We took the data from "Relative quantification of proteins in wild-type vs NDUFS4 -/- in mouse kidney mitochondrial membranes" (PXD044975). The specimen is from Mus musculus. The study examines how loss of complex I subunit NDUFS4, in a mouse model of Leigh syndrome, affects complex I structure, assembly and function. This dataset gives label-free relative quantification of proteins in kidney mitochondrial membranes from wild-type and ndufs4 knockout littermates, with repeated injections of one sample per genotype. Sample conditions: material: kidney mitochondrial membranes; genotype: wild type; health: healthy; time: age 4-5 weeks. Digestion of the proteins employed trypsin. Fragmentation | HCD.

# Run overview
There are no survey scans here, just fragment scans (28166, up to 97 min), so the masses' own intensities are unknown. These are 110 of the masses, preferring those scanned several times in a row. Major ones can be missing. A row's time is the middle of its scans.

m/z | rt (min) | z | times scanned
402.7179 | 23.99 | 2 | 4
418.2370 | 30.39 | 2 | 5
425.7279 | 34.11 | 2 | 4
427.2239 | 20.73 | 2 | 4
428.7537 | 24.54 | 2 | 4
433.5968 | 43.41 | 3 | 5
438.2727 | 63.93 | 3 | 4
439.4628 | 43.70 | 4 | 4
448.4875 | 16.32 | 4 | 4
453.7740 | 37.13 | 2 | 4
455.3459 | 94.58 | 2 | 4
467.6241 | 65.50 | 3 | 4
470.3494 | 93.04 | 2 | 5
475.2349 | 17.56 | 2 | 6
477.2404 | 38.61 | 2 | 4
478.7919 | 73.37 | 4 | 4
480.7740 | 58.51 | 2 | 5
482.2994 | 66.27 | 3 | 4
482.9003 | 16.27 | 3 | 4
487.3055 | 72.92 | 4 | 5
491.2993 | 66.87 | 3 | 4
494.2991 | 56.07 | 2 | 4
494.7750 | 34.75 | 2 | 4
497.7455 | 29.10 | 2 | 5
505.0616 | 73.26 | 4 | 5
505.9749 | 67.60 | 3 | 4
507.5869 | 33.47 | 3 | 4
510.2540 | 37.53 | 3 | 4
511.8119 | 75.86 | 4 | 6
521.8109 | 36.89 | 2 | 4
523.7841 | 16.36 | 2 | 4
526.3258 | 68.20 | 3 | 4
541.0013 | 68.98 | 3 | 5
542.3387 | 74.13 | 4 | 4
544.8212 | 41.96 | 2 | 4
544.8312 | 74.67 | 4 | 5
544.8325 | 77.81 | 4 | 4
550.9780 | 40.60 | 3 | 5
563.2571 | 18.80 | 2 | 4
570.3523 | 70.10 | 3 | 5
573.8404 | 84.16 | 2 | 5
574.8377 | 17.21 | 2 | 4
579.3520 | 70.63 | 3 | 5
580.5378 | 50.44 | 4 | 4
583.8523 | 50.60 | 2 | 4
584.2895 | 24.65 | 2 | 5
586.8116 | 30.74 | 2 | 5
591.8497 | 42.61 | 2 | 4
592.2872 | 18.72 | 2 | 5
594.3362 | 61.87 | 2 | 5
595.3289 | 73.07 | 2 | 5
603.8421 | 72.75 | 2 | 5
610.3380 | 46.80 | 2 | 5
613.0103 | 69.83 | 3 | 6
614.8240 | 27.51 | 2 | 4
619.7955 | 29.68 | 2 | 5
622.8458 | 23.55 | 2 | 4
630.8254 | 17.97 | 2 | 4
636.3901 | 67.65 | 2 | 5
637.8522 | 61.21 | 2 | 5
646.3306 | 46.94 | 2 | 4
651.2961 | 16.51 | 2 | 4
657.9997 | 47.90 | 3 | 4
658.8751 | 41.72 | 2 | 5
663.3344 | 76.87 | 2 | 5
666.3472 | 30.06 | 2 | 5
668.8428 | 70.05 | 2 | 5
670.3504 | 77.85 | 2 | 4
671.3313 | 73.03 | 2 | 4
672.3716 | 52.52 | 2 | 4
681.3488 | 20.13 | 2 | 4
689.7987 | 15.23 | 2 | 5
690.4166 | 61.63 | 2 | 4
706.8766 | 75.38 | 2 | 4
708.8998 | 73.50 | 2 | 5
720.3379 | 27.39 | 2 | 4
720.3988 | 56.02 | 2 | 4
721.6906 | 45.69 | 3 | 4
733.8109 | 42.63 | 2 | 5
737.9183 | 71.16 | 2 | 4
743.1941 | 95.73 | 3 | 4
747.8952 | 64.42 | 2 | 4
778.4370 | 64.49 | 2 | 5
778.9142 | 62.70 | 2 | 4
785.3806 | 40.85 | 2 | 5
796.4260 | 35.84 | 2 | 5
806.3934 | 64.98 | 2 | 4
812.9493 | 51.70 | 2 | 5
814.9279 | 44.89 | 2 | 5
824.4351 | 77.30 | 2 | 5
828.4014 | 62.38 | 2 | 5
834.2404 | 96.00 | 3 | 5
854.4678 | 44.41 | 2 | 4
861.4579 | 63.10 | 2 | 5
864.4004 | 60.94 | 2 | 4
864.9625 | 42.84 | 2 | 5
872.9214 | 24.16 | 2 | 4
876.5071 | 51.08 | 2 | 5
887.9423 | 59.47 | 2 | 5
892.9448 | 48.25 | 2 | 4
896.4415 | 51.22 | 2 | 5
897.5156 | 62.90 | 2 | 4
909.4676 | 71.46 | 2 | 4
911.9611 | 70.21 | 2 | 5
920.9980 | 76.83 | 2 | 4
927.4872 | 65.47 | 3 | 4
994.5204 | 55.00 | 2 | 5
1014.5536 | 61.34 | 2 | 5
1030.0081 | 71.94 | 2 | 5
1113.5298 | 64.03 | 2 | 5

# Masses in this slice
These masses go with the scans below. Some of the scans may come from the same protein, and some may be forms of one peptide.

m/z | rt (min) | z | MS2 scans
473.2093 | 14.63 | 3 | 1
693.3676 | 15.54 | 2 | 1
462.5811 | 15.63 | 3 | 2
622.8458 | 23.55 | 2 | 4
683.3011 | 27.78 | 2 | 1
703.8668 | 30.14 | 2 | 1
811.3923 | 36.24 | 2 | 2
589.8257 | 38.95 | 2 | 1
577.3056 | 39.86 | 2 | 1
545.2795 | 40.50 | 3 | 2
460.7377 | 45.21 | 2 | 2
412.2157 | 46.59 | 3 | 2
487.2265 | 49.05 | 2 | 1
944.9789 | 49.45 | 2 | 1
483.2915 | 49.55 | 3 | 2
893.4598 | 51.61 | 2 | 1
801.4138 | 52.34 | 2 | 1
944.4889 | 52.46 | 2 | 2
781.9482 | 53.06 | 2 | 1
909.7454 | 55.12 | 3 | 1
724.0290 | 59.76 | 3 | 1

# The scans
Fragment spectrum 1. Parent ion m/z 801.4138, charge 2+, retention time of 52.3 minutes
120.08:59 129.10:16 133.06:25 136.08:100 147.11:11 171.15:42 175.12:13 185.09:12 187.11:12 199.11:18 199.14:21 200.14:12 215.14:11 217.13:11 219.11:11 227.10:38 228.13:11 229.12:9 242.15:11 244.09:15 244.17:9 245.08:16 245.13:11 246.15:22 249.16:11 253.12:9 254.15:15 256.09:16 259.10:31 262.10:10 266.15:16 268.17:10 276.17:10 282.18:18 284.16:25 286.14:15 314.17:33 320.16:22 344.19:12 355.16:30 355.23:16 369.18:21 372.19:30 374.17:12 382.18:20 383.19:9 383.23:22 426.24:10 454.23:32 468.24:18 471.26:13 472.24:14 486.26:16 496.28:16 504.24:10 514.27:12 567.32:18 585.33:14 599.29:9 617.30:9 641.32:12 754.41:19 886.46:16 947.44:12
Interpreted peaks:
133.06 y1 +N
246.15 y2 +L
504.24 y5 +SGN
886.46 y9
199.14 b2 +VV
314.17 b3 +D
472.24 b5 +AS
228.13 y2-18
229.12 y2-17
454.23 b5-18
567.32 b6-18
171.15 a2
259.10 internal-SGN
266.15 internal-PSV-18
284.16 internal-PSV
286.14 internal-VDA
372.19 internal-SGNL
383.23 internal-PSVV
Sequence: VVDASIMPSVVSGNLN
Assignment confidence: 0.99
From: Choline dehydrogenase, mitochondrial (Chdh, Q8BJ64)

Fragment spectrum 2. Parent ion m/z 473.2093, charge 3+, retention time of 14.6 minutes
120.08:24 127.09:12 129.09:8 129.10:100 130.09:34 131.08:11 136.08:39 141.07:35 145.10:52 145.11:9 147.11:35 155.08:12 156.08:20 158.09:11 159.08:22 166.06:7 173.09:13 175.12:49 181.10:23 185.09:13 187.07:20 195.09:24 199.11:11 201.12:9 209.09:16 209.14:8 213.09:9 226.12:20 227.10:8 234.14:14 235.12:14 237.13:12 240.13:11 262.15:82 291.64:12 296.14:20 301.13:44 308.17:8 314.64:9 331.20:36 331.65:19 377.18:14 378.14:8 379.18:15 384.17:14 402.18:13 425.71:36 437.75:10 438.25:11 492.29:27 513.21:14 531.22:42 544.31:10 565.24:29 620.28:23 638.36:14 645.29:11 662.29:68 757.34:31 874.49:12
Interpreted peaks:
175.12 y1 +R
262.15 y2 +S
377.18 y3 +D
565.24 y5 +GM
662.29 y6 +P
331.65 y6^2+
301.13 b2 +YH
402.18 b3 +T
531.22 b4 +E
314.64 b5^2+ +P
158.09 y1-17
384.17 b3-18
513.21 b4-18
136.08 imm(Y)
Sequence: YHTEPQPGMDSR
Assignment confidence: 0.99
From: Choline dehydrogenase, mitochondrial (Chdh, Q8BJ64)

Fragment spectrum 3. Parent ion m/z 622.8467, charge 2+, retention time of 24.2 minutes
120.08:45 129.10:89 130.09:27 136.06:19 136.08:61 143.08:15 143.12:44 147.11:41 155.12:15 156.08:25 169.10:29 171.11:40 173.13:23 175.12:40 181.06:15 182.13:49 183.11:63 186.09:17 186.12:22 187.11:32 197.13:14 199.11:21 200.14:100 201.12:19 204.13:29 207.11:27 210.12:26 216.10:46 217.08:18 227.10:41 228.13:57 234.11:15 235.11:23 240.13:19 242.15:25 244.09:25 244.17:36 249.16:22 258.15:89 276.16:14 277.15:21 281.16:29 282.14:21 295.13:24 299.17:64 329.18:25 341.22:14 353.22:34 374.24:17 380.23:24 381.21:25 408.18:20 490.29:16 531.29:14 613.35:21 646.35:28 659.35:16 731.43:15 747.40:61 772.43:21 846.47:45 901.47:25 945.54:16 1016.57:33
Interpreted peaks:
147.11 y1 +K
276.16 y2 +E
490.29 y4 +TL
731.43 y6 +IQ
171.11 b2 +VA
258.15 b3 +S
129.10 y1-18
130.09 y1-17
240.13 b3-18
143.12 a2
Sequence: VASQQIQTLEK
Assignment confidence: 0.99
From: Glycine N-acyltransferase-like protein Keg1 (Keg1, Q9DCY0)

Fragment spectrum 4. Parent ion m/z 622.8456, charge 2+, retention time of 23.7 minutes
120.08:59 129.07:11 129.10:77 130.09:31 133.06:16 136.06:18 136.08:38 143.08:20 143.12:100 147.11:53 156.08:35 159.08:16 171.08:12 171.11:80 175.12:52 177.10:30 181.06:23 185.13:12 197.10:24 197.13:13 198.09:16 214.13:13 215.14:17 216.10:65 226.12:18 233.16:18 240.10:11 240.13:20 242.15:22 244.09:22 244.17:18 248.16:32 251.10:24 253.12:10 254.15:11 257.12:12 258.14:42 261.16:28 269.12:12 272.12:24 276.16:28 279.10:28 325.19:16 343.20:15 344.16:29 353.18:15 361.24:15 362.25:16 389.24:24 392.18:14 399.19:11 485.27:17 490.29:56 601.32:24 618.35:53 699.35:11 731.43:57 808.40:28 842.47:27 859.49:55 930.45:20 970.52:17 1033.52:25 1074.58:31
The same precursor as scan 3 and at about the same time. The peaks in common include that scan's b2, b3, y1, y2, y4 and y6.
Interpreted peaks:
147.11 y1 +K
276.16 y2 +E
389.24 y3 +L
490.29 y4 +T
618.35 y5 +Q
731.43 y6 +I
859.49 y7 +Q
1074.58 y9 +SQ
171.11 b2 +VA
258.14 b3 +S
129.10 y1-18
130.09 y1-17
601.32 y5-17
842.47 y7-17
970.52 y8-17
485.27 y8-18^2+
240.13 b3-18
143.12 a2
159.08 internal-AS
197.13 internal-TL-18
198.09 internal-SQ-18
215.14 internal-TL
216.10 internal-SQ
242.15 internal-QI
257.12 internal-QQ
325.19 internal-IQT-18
343.20 internal-IQT
344.16 internal-SQQ
Sequence: VASQQIQTLEK
Assignment confidence: 0.99
From: Glycine N-acyltransferase-like protein Keg1 (Keg1, Q9DCY0)

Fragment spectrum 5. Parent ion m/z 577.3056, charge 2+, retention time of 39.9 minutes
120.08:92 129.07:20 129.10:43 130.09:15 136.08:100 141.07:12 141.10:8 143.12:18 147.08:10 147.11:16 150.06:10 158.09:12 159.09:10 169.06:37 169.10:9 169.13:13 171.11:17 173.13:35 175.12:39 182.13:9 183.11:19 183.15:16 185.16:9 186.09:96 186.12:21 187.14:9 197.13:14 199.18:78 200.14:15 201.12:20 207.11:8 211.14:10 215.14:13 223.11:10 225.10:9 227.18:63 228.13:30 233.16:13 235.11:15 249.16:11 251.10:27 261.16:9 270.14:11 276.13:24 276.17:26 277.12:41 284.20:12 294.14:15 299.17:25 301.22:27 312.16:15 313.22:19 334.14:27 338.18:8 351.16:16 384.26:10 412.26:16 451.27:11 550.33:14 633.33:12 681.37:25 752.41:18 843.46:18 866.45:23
Interpreted peaks:
175.12 y1 +R
451.27 y3 +YI
550.33 y4 +V
681.37 y5 +M
752.41 y6 +A
866.45 y7 +N
158.09 y1-17
270.14 b3-18
147.08 a2
136.08 imm(Y)
Sequence: SSLNAMVYIR
Assignment confidence: 0.95
From: Choline dehydrogenase, mitochondrial (Chdh, Q8BJ64)

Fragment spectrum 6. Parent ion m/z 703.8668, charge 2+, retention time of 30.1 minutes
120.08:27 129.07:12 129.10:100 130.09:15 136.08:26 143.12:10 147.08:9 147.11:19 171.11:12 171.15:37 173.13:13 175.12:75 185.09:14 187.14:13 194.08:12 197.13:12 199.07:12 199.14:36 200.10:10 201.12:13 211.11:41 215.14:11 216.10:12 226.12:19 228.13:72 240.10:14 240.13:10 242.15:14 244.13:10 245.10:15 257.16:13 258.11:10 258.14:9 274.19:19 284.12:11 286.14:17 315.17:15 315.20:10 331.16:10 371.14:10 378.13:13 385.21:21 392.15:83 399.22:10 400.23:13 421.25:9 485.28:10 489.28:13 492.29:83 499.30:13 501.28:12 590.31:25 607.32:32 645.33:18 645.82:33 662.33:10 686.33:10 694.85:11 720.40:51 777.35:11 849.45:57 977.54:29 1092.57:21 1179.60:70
Interpreted peaks:
175.12 y1 +R
274.19 y2 +V
421.25 y3 +F
492.29 y4 +A
607.32 y5 +D
720.40 y6 +I
849.45 y7 +E
977.54 y8 +K
489.28 y8^2+
1092.57 y9 +D
1179.60 y10 +S
590.31 y10^2+
228.13 b2 +VQ
315.17 b3 +S
257.16 y2-17
645.33 y11-18^2+
645.82 y11-17^2+
211.11 b2-17
216.10 internal-QS
240.13 internal-KE-18
244.13 internal-DK
258.14 internal-KE
331.16 internal-SDK
120.08 imm(F)
Sequence: VQSDKEIDAFVR
Assignment confidence: 0.99
From: Choline dehydrogenase, mitochondrial (Chdh, Q8BJ64)

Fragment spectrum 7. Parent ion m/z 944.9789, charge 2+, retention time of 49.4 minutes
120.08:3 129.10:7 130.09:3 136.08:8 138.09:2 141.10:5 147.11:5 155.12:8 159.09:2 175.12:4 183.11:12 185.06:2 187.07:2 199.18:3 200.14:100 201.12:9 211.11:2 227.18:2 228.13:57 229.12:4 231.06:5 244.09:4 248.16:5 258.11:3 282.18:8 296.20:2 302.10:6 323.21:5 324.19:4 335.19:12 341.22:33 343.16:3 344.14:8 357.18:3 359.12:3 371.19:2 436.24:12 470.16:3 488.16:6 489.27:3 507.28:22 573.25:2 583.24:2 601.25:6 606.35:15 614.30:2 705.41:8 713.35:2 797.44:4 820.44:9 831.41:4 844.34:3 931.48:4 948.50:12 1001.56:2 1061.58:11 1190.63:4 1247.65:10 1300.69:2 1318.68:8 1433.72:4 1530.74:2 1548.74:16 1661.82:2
Interpreted peaks:
147.11 y1 +K
248.16 y2 +T
335.19 y3 +S
436.24 y4 +T
507.28 y5 +A
606.35 y6 +V
705.41 y7 +V
820.44 y8 +D
948.50 y9 +Q
1061.58 y10 +I
1190.63 y11 +E
1247.65 y12 +G
1318.68 y13 +A
1433.72 y14 +D
1548.74 y15 +N(deam)
1661.82 y16 +I
831.41 y16^2+
228.13 b2 +NL
341.22 b3 +I
129.10 y1-18
130.09 y1-17
489.27 y5-18
931.48 y9-17
1530.74 y15-18
211.11 b2-17
323.21 b3-18
324.19 b3-17
200.14 a2
187.07 internal-DA
199.18 internal-LI-28
201.12 internal-IN(deam)-28
227.18 internal-LI
229.12 internal-IN(deam)
231.06 internal-N(deam)D
244.09 internal-QD
258.11 internal-AGE
302.10 internal-N(deam)DA
343.16 internal-QDV
344.14 internal-IN(deam)D
357.18 internal-IQD
359.12 internal-N(deam)DAG
371.19 internal-EIQ
Sequence: NLIN(deam)DAGEIQDVVATSTK
Assignment confidence: 0.99
From: Enoyl-CoA delta isomerase 3, peroxisomal (Eci3, Q78JN3)

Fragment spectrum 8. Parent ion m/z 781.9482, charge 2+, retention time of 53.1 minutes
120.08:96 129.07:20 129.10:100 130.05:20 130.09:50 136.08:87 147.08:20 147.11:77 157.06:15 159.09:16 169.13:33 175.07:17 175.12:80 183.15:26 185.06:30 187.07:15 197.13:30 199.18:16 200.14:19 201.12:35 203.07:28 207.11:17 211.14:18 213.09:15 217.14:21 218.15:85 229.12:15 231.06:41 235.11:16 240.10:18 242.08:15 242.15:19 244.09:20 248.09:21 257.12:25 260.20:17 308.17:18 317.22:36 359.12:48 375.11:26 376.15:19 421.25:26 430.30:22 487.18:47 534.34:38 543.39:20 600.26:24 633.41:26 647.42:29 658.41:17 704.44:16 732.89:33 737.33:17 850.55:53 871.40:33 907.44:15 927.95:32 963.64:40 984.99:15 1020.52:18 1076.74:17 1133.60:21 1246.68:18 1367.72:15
Interpreted peaks:
147.11 y1 +K
218.15 y2 +A
317.22 y3 +V
430.30 y4 +L
543.39 y5 +L
850.55 y8 +GHL
963.64 y9 +L
231.06 b2 +DD
359.12 b3 +Q
487.18 b4 +Q
600.26 b5 +L
907.44 b8 +LGH
1020.52 b9 +L
1133.60 b10 +L
1246.68 b11 +L
129.10 y1-18
130.09 y1-17
200.14 y2-18
201.12 y2-17
658.41 y12-17^2+
203.07 a2
308.17 internal-LGH
421.25 internal-LLGH
Sequence: DDQQLLGHLLLVAK
Assignment confidence: 0.99
From: Adenosine 5'-monophosphoramidase HINT2 (Hint2, Q9D0S9)

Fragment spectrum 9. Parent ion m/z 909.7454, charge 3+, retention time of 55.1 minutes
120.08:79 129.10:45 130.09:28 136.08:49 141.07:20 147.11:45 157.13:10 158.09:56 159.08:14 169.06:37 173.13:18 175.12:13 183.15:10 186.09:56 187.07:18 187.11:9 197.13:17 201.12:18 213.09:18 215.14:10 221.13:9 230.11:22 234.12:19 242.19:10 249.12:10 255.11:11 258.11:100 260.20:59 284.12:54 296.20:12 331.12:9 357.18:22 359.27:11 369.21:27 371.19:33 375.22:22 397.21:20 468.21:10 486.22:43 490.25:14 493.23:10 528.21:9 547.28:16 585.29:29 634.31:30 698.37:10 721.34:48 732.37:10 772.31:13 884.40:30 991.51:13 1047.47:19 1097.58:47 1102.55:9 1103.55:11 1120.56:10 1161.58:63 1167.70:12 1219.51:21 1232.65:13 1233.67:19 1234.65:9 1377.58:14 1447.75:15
Interpreted peaks:
147.11 y1 +K
260.20 y2 +L
375.22 y3 +D
490.25 y4 +N(deam)
547.28 y5 +G
634.31 y6 +S
721.34 y7 +S
884.40 y8 +Y
1047.47 y9 +Y
1219.51 y11 +GD
1377.58 y13 +GT
186.09 b2 +NA
1102.55 b11
129.10 y1-18
130.09 y1-17
242.19 y2-18
169.06 b2-17
255.11 b3-18
772.31 b8-17
158.09 a2
141.07 internal-AS-18
159.08 internal-AS
173.13 internal-TV-28
187.11 internal-SV
197.13 internal-IT-18
201.12 internal-TV
215.14 internal-IT
221.13 internal-FT-28
249.12 internal-FT
331.12 internal-TDN
120.08 imm(F)
136.08 imm(Y)
1103.55 b11 isotope
Sequence: NASTDNSVITVFTGTGDYYSSGN(deam)DLK
Assignment confidence: 0.99
From: Enoyl-CoA delta isomerase 3, peroxisomal (Eci3, Q78JN3)

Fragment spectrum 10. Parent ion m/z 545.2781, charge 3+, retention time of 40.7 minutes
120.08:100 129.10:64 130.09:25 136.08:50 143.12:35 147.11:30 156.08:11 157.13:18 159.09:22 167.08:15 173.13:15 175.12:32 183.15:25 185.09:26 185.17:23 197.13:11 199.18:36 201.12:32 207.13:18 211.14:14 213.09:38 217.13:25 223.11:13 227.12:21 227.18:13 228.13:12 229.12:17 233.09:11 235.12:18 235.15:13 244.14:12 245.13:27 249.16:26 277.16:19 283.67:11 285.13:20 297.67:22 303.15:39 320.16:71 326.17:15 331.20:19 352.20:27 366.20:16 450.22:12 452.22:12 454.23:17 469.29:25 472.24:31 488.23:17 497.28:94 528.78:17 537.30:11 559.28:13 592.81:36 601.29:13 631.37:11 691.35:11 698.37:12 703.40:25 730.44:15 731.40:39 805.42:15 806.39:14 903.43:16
Interpreted peaks:
303.15 y2 +HF
450.22 y3 +F
691.35 y5 +IQ
806.39 y6 +D
903.43 y7 +P
452.22 y7^2+
244.14 b2 +SR
497.28 b5 +PGV
297.67 b6^2+ +P
731.40 b7 +H
366.20 b7^2+
472.24 b9^2+ +PD
528.78 b10^2+ +I
592.81 b11^2+ +Q
285.13 y2-18
227.12 b2-17
469.29 a5
703.40 a7
326.17 internal-PDI
454.23 internal-PDIQ
120.08 imm(F)
Sequence: SRPGVPHPDIQFHF
Assignment confidence: 0.99
From: Choline dehydrogenase, mitochondrial (Chdh, Q8BJ64)

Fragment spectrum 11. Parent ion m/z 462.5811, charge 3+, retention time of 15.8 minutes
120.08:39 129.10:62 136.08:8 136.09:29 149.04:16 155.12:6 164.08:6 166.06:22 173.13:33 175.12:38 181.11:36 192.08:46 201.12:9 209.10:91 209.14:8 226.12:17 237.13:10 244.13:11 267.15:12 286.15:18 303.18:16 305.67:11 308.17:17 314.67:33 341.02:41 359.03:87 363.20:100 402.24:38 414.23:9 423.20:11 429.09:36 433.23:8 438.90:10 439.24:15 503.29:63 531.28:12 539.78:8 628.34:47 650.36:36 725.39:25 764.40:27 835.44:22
Interpreted peaks:
175.12 y1 +R
303.18 y2 +Q
402.24 y3 +V
503.29 y4 +T
650.36 y5 +F
764.40 y6 +N
835.44 y7 +A
539.78 y9^2+ +DK
438.90 y11^3+ +HV
209.10 b2 +AH
308.17 b3 +V
423.20 b4 +D
286.15 y2-17
267.15 b5-18^2+
181.11 a2
173.13 internal-TV-28
201.12 internal-TV
209.14 internal-HV-28
237.13 internal-HV
244.13 internal-DK
120.08 imm(F)
439.24 y11^3+ isotope
Sequence: AHVDKANFTVQR
Assignment confidence: 0.99
From: Glycine N-acyltransferase-like protein Keg1 (Keg1, Q9DCY0)

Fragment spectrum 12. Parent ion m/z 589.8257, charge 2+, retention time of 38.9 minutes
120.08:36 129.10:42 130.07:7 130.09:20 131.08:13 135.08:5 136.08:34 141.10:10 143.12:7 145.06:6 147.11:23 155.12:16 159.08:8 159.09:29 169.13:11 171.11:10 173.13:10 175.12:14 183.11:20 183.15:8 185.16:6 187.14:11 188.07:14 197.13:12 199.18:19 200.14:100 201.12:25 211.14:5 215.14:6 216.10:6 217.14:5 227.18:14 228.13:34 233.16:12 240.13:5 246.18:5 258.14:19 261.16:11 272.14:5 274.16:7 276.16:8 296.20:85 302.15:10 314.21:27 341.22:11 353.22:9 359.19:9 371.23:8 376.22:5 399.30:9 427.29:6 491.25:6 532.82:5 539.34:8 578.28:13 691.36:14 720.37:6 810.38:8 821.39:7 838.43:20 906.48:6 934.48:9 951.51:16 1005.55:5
Interpreted peaks:
147.11 y1 +K
376.22 y3 +QT
491.25 y4 +D
578.28 y5 +S
691.36 y6 +L
838.43 y7 +F
951.51 y8 +I
228.13 b2 +NI
341.22 b3 +I
129.10 y1-18
130.09 y1-17
359.19 y3-17
934.48 y8-17
200.14 a2
120.08 imm(F)
Sequence: NIIFLSDQTK
Assignment confidence: 0.99
From: Single-stranded DNA-binding protein (Ssbp1, Q8R2K3)

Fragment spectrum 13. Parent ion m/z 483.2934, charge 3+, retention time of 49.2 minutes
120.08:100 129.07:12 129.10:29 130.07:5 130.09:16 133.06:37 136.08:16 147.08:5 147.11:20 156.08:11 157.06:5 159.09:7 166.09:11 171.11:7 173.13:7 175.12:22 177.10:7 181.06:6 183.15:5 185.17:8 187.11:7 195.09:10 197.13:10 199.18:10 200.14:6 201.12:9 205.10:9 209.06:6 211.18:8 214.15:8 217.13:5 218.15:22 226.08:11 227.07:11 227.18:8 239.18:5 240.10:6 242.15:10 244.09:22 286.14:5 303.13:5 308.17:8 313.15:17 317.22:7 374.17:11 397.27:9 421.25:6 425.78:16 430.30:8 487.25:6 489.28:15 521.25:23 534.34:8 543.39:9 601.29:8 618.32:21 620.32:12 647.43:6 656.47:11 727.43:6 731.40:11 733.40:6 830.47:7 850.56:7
Against scan 8, this peptide measures about 115.02 Da lighter. Recurring here: scan 8's y1, y2, y3, y4, y5 and y8. Shifted by that mass: scan 8's b3 to 244.09 (b2 here).
Interpreted peaks:
147.11 y1 +K
218.15 y2 +A
317.22 y3 +V
430.30 y4 +L
543.39 y5 +L
656.47 y6 +L
397.27 y7^2+ +H
850.56 y8 +G
425.78 y8^2+
244.09 b2 +DQ
129.10 y1-18
130.09 y1-17
200.14 y2-18
201.12 y2-17
226.08 b2-18
227.07 b2-17
308.17 internal-LGH
Sequence: DQQLLGHLLLVAK
Assignment confidence: 0.99
From: Adenosine 5'-monophosphoramidase HINT2 (Hint2, Q9D0S9)

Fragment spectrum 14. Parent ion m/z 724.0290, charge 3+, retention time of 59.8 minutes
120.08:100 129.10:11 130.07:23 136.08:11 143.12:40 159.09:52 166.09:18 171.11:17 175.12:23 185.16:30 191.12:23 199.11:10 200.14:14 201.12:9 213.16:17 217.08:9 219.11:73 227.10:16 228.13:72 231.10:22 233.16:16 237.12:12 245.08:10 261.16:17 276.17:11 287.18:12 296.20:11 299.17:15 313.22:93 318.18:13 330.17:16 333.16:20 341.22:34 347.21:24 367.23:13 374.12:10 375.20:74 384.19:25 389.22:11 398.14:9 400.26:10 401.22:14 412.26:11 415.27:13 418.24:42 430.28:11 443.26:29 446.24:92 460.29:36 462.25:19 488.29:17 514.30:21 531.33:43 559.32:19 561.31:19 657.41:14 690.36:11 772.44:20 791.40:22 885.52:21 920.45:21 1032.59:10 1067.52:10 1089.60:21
Interpreted peaks:
175.12 y1 +R
276.17 y2 +T
462.25 y3 +W
561.31 y4 +V
690.36 y5 +E
791.40 y6 +T
920.45 y7 +E
1067.52 y8 +F
213.16 b2 +LV
296.20 b3-18
185.16 a2
120.08 imm(F)
159.09 imm(W)
Sequence: LVTEVFPESTFETEVWTR
Assignment confidence: 0.99
From: Enoyl-CoA delta isomerase 3, peroxisomal (Eci3, Q78JN3) (or a close relative)

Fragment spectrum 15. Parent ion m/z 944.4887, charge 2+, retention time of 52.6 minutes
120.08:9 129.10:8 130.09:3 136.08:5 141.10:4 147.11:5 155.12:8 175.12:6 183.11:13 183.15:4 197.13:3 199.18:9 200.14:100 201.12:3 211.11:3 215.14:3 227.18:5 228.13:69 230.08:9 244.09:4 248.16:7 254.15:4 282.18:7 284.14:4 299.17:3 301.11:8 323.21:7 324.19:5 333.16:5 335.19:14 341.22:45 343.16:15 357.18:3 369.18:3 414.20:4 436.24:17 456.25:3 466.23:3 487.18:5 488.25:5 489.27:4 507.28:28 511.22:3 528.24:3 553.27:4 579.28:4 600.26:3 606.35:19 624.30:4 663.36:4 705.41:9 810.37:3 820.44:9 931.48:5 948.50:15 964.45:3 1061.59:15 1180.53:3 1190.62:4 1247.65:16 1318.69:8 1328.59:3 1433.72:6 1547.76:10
Compared with scan 7, this peptide measures about 0.98 Da lighter. The peaks in common include that scan's y7, y8, y9, y10, y11, y12, y13 and y14. Shifted by that mass: scan 7's y15 to 1547.76.
Interpreted peaks:
147.11 y1 +K
248.16 y2 +T
335.19 y3 +S
436.24 y4 +T
507.28 y5 +A
606.35 y6 +V
705.41 y7 +V
820.44 y8 +D
948.50 y9 +Q
1061.59 y10 +I
1190.62 y11 +E
1247.65 y12 +G
1318.69 y13 +A
1433.72 y14 +D
1547.76 y15 +N
228.13 b2 +NL
341.22 b3 +I
129.10 y1-18
130.09 y1-17
489.27 y5-18
931.48 y9-17
211.11 b2-17
323.21 b3-18
324.19 b3-17
553.27 b5-17
624.30 b6-17
810.37 b8-17
200.14 a2
199.18 internal-LI-28
227.18 internal-LI
230.08 internal-ND
244.09 internal-QD
301.11 internal-NDA
343.16 internal-IND
357.18 internal-IQD
414.20 internal-INDA
456.25 internal-LIND
Sequence: NLINDAGEIQDVVATSTK
Assignment confidence: 0.99
From: Enoyl-CoA delta isomerase 3, peroxisomal (Eci3, Q78JN3)

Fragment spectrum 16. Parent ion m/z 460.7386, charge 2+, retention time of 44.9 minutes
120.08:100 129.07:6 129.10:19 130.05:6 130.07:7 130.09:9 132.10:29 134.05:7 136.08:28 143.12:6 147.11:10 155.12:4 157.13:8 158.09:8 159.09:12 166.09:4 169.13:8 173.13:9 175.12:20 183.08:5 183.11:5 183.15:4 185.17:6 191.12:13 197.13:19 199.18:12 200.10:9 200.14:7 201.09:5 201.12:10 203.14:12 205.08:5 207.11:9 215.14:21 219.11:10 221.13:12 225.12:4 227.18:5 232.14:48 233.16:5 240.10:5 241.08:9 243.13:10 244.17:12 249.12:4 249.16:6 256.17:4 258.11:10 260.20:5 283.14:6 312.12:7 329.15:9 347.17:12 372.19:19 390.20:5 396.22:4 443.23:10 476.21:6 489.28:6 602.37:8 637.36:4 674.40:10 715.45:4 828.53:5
Interpreted peaks:
132.10 y1 +L
203.14 y2 +A
243.13 b2 +EI
390.20 b3 +F
225.12 b2-18
372.19 b3-18
443.23 b4-18
215.14 a2
329.15 internal-AQE
347.17 internal-FAQ
476.21 internal-FAQE
120.08 imm(F)
Sequence: EIFAQEAL
Assignment confidence: 0.95
From: Choline dehydrogenase, mitochondrial (Chdh, Q8BJ64)

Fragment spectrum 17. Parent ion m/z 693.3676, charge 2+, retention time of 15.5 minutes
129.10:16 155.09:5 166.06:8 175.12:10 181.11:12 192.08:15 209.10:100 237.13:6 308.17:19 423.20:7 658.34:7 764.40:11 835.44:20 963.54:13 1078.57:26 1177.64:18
Same neutral mass as scan 11, in a different charge state and at about the same time. Recurring here: scan 11's b2, b3, b4, y1, y6 and y7.
Interpreted peaks:
175.12 y1 +R
764.40 y6
835.44 y7 +A
963.54 y8 +K
1078.57 y9 +D
1177.64 y10 +V
209.10 b2 +AH
308.17 b3 +V
423.20 b4 +D
181.11 a2
237.13 internal-HV
Sequence: AHVDKANFTVQR
Assignment confidence: 0.99
From: Glycine N-acyltransferase-like protein Keg1 (Keg1, Q9DCY0)

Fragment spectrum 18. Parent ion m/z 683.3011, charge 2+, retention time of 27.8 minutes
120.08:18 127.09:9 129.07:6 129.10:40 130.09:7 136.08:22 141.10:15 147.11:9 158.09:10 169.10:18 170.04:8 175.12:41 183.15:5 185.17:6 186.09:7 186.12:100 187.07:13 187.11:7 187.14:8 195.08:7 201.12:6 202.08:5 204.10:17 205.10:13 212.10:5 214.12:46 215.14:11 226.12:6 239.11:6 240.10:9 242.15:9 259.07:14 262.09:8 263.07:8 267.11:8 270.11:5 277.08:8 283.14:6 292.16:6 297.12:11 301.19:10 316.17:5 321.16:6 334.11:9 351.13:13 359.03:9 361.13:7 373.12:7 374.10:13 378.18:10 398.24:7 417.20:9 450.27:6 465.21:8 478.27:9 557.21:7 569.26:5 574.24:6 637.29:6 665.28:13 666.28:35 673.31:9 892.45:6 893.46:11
Interpreted peaks:
204.10 y2 +NA
351.13 y3 +M(ox)
214.12 b2 +NV
574.24 b6
673.31 b7 +V
186.09 y2-18
187.07 y2-17
334.11 y3-17
283.14 b3-18
557.21 b6-17
186.12 a2
361.13 internal-STGD
Sequence: NVSTGDVNVEM(ox)NA
Assignment confidence: 0.85
Lower-ranked matches: something unlisted (0.15)
From: Keratin, type I cytoskeletal 10 (KRT10, P13645, Homo sapiens) (or a close relative), a common contaminant

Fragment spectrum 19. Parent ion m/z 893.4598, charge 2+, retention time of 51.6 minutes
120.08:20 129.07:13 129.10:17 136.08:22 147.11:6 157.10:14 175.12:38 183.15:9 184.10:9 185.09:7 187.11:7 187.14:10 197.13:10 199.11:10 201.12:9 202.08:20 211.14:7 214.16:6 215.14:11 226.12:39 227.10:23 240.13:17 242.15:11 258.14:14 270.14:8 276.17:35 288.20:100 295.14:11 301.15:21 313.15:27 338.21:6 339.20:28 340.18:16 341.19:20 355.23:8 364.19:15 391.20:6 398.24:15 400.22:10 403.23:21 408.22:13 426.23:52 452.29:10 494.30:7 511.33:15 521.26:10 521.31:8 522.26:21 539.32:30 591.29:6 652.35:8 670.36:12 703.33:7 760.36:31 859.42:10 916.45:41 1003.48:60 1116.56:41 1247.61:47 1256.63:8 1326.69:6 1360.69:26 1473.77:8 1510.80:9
Interpreted peaks:
175.12 y1 +R
288.20 y2 +L
403.23 y3 +D
760.36 y7
859.42 y8 +V
916.45 y9 +G
1003.48 y10 +S
1116.56 y11 +L
1247.61 y12 +M
1360.69 y13 +L
1473.77 y14 +L
185.09 b2 +SP
313.15 b3 +Q
426.23 b4 +L
539.32 b5 +L
670.36 b6 +M
295.14 b3-18
408.22 b4-18
521.31 b5-18
652.35 b6-18
157.10 a2
398.24 a4
511.33 a5
201.12 internal-LS
214.16 internal-QL-28
226.12 internal-PQ
240.13 internal-LSG-18
242.15 internal-QL
258.14 internal-LSG
301.15 internal-SGVG
339.20 internal-PQL
355.23 internal-QLL
452.29 internal-PQLL
Sequence: SPQLLMLSGVGNADDLR
Assignment confidence: 0.99
From: Choline dehydrogenase, mitochondrial (Chdh, Q8BJ64)

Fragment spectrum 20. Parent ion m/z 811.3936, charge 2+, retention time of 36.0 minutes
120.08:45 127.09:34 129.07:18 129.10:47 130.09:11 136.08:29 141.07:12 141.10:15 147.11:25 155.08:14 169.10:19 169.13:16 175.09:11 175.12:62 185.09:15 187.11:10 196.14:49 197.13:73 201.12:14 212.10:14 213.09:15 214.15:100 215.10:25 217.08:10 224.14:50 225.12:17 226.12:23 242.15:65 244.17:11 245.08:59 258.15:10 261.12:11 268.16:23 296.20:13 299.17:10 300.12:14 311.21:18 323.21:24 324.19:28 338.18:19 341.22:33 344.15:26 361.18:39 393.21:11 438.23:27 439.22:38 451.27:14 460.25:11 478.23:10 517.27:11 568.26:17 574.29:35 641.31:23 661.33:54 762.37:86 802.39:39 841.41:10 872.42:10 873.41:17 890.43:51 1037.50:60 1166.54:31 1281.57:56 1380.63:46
Interpreted peaks:
175.12 y1 +R
361.18 y3 +GE
460.25 y4 +V
517.27 y5 +G
574.29 y6 +G
661.33 y7 +S
762.37 y8 +T
890.43 y9 +Q
1037.50 y10 +F
1166.54 y11 +E
1281.57 y12 +D
1380.63 y13 +V
242.15 b2 +QL
341.22 b3 +V
872.42 y9-18
873.41 y9-17
224.14 b2-18
225.12 b2-17
323.21 b3-18
324.19 b3-17
438.23 b4-18
439.22 b4-17
568.26 b5-17
214.15 a2
802.39 parent-18^2+
187.11 internal-VD-28
215.10 internal-VD
217.08 internal-DE-28
245.08 internal-DE
344.15 internal-VDE
120.08 imm(F)
Sequence: QLVDEFQTSGGVGER
Assignment confidence: 0.99
From: Carnitine O-acetyltransferase (Crat, P47934)

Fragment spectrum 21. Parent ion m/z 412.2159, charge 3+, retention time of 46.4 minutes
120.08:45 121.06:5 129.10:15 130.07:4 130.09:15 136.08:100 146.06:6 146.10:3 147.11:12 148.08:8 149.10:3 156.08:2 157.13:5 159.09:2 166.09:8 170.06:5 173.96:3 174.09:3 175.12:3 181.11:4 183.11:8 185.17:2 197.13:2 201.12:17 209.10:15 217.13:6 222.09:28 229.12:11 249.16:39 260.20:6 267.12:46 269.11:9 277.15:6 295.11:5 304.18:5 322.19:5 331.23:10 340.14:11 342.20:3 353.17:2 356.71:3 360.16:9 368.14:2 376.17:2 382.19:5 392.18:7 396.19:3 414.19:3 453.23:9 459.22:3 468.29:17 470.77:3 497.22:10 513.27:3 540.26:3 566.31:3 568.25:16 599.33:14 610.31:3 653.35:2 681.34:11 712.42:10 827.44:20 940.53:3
Interpreted peaks:
147.11 y1 +K
260.20 y2 +L
331.23 y3 +A
468.29 y4 +H
599.33 y5 +M
712.42 y6 +I
356.71 y6^2+
827.44 y7 +D
940.53 y8 +L
470.77 y8^2+
295.11 b2 +MY
129.10 y1-18
130.09 y1-17
267.12 a2
181.11 internal-HA-28
201.12 internal-LD-28
209.10 internal-HA
229.12 internal-LD
249.16 internal-YL-28
269.11 internal-MH
277.15 internal-YL
322.19 internal-HAL
340.14 internal-MHA
342.20 internal-LDI
360.16 internal-DIM
382.19 internal-IMH
392.18 internal-YLD
453.23 internal-IMHA
497.22 internal-DIMH
136.08 imm(Y)
Sequence: MYLDIMHALK
Assignment confidence: 0.99
From: Enoyl-CoA delta isomerase 3, peroxisomal (Eci3, Q78JN3)

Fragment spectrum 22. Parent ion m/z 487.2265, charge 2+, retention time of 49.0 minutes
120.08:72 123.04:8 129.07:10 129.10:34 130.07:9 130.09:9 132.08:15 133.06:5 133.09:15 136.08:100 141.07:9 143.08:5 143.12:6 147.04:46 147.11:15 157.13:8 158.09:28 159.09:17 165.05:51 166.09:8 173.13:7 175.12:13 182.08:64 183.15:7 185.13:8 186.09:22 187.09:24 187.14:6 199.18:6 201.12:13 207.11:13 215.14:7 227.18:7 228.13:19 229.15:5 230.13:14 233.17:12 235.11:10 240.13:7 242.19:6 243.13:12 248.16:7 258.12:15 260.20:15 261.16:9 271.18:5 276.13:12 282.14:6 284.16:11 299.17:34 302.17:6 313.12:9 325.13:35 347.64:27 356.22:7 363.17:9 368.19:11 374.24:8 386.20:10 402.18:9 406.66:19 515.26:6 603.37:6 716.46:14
Interpreted peaks:
182.08 y1 +Y
313.12 y2 +M
186.09 b2 +NA
299.17 b3 +I
386.20 b4 +S
282.14 b3-17
368.19 b4-18
515.26 b5-18
158.09 a2
271.18 a3
363.17 internal-SFQ
120.08 imm(F)
136.08 imm(Y)
Sequence: NAISFQMY
Assignment confidence: 0.98
From: Enoyl-CoA delta isomerase 3, peroxisomal (Eci3, Q78JN3) (or a close relative)

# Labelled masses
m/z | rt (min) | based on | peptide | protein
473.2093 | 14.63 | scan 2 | YHTEPQPGMDSR | Chdh
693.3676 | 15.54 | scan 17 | AHVDKANFTVQR | Keg1
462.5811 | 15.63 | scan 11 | AHVDKANFTVQR | Keg1
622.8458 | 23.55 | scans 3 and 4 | VASQQIQTLEK | Keg1
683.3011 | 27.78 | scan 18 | NVSTGDVNVEM(ox)NA | KRT10 of Homo sapiens (or a close relative), a contaminant
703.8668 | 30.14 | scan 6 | VQSDKEIDAFVR | Chdh
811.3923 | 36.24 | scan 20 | QLVDEFQTSGGVGER | Crat
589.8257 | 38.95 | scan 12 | NIIFLSDQTK | Ssbp1
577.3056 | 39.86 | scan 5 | SSLNAMVYIR | Chdh
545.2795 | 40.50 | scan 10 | SRPGVPHPDIQFHF | Chdh
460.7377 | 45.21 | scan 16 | EIFAQEAL | Chdh
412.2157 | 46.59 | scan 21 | MYLDIMHALK | Eci3
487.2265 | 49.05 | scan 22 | NAISFQMY | Eci3 (or a close relative)
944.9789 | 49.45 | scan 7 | NLIN(deam)DAGEIQDVVATSTK | Eci3
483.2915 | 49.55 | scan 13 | DQQLLGHLLLVAK | Hint2
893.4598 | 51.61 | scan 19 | SPQLLMLSGVGNADDLR | Chdh
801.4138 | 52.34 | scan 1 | VVDASIMPSVVSGNLN | Chdh
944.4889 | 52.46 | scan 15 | NLINDAGEIQDVVATSTK | Eci3
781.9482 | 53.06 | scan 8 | DDQQLLGHLLLVAK | Hint2
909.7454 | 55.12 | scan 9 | NASTDNSVITVFTGTGDYYSSGN(deam)DLK | Eci3
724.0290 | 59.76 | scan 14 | LVTEVFPESTFETEVWTR | Eci3 (or a close relative)

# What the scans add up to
- Scans 1, 2, 5, 6, 10, 16 and 19: 7 peptides of Choline dehydrogenase, mitochondrial (Chdh, Q8BJ64). These scans cover residues 109-120, 134-143, 303-319, 391-404, 473-480, 494-505 and 544-559 of its 596 residues.
- Scans 3, 4, 11 and 17: 2 peptides of Glycine N-acyltransferase-like protein Keg1 (Keg1, Q9DCY0). These scans cover residues 245-255 and 262-273 of its 295 residues.
- Scans 7, 9, 14, 15, 21 and 22: 5 peptides of Enoyl-CoA delta isomerase 3, peroxisomal (Eci3, Q78JN3). These scans cover residues 84-143 and 237-254 of its 317 residues. 2 of the peptides could also come from a close relative.
- Scans 8 and 13: 2 peptides of Adenosine 5'-monophosphoramidase HINT2 (Hint2, Q9D0S9). These scans cover residues 106-119 of its 163 residues.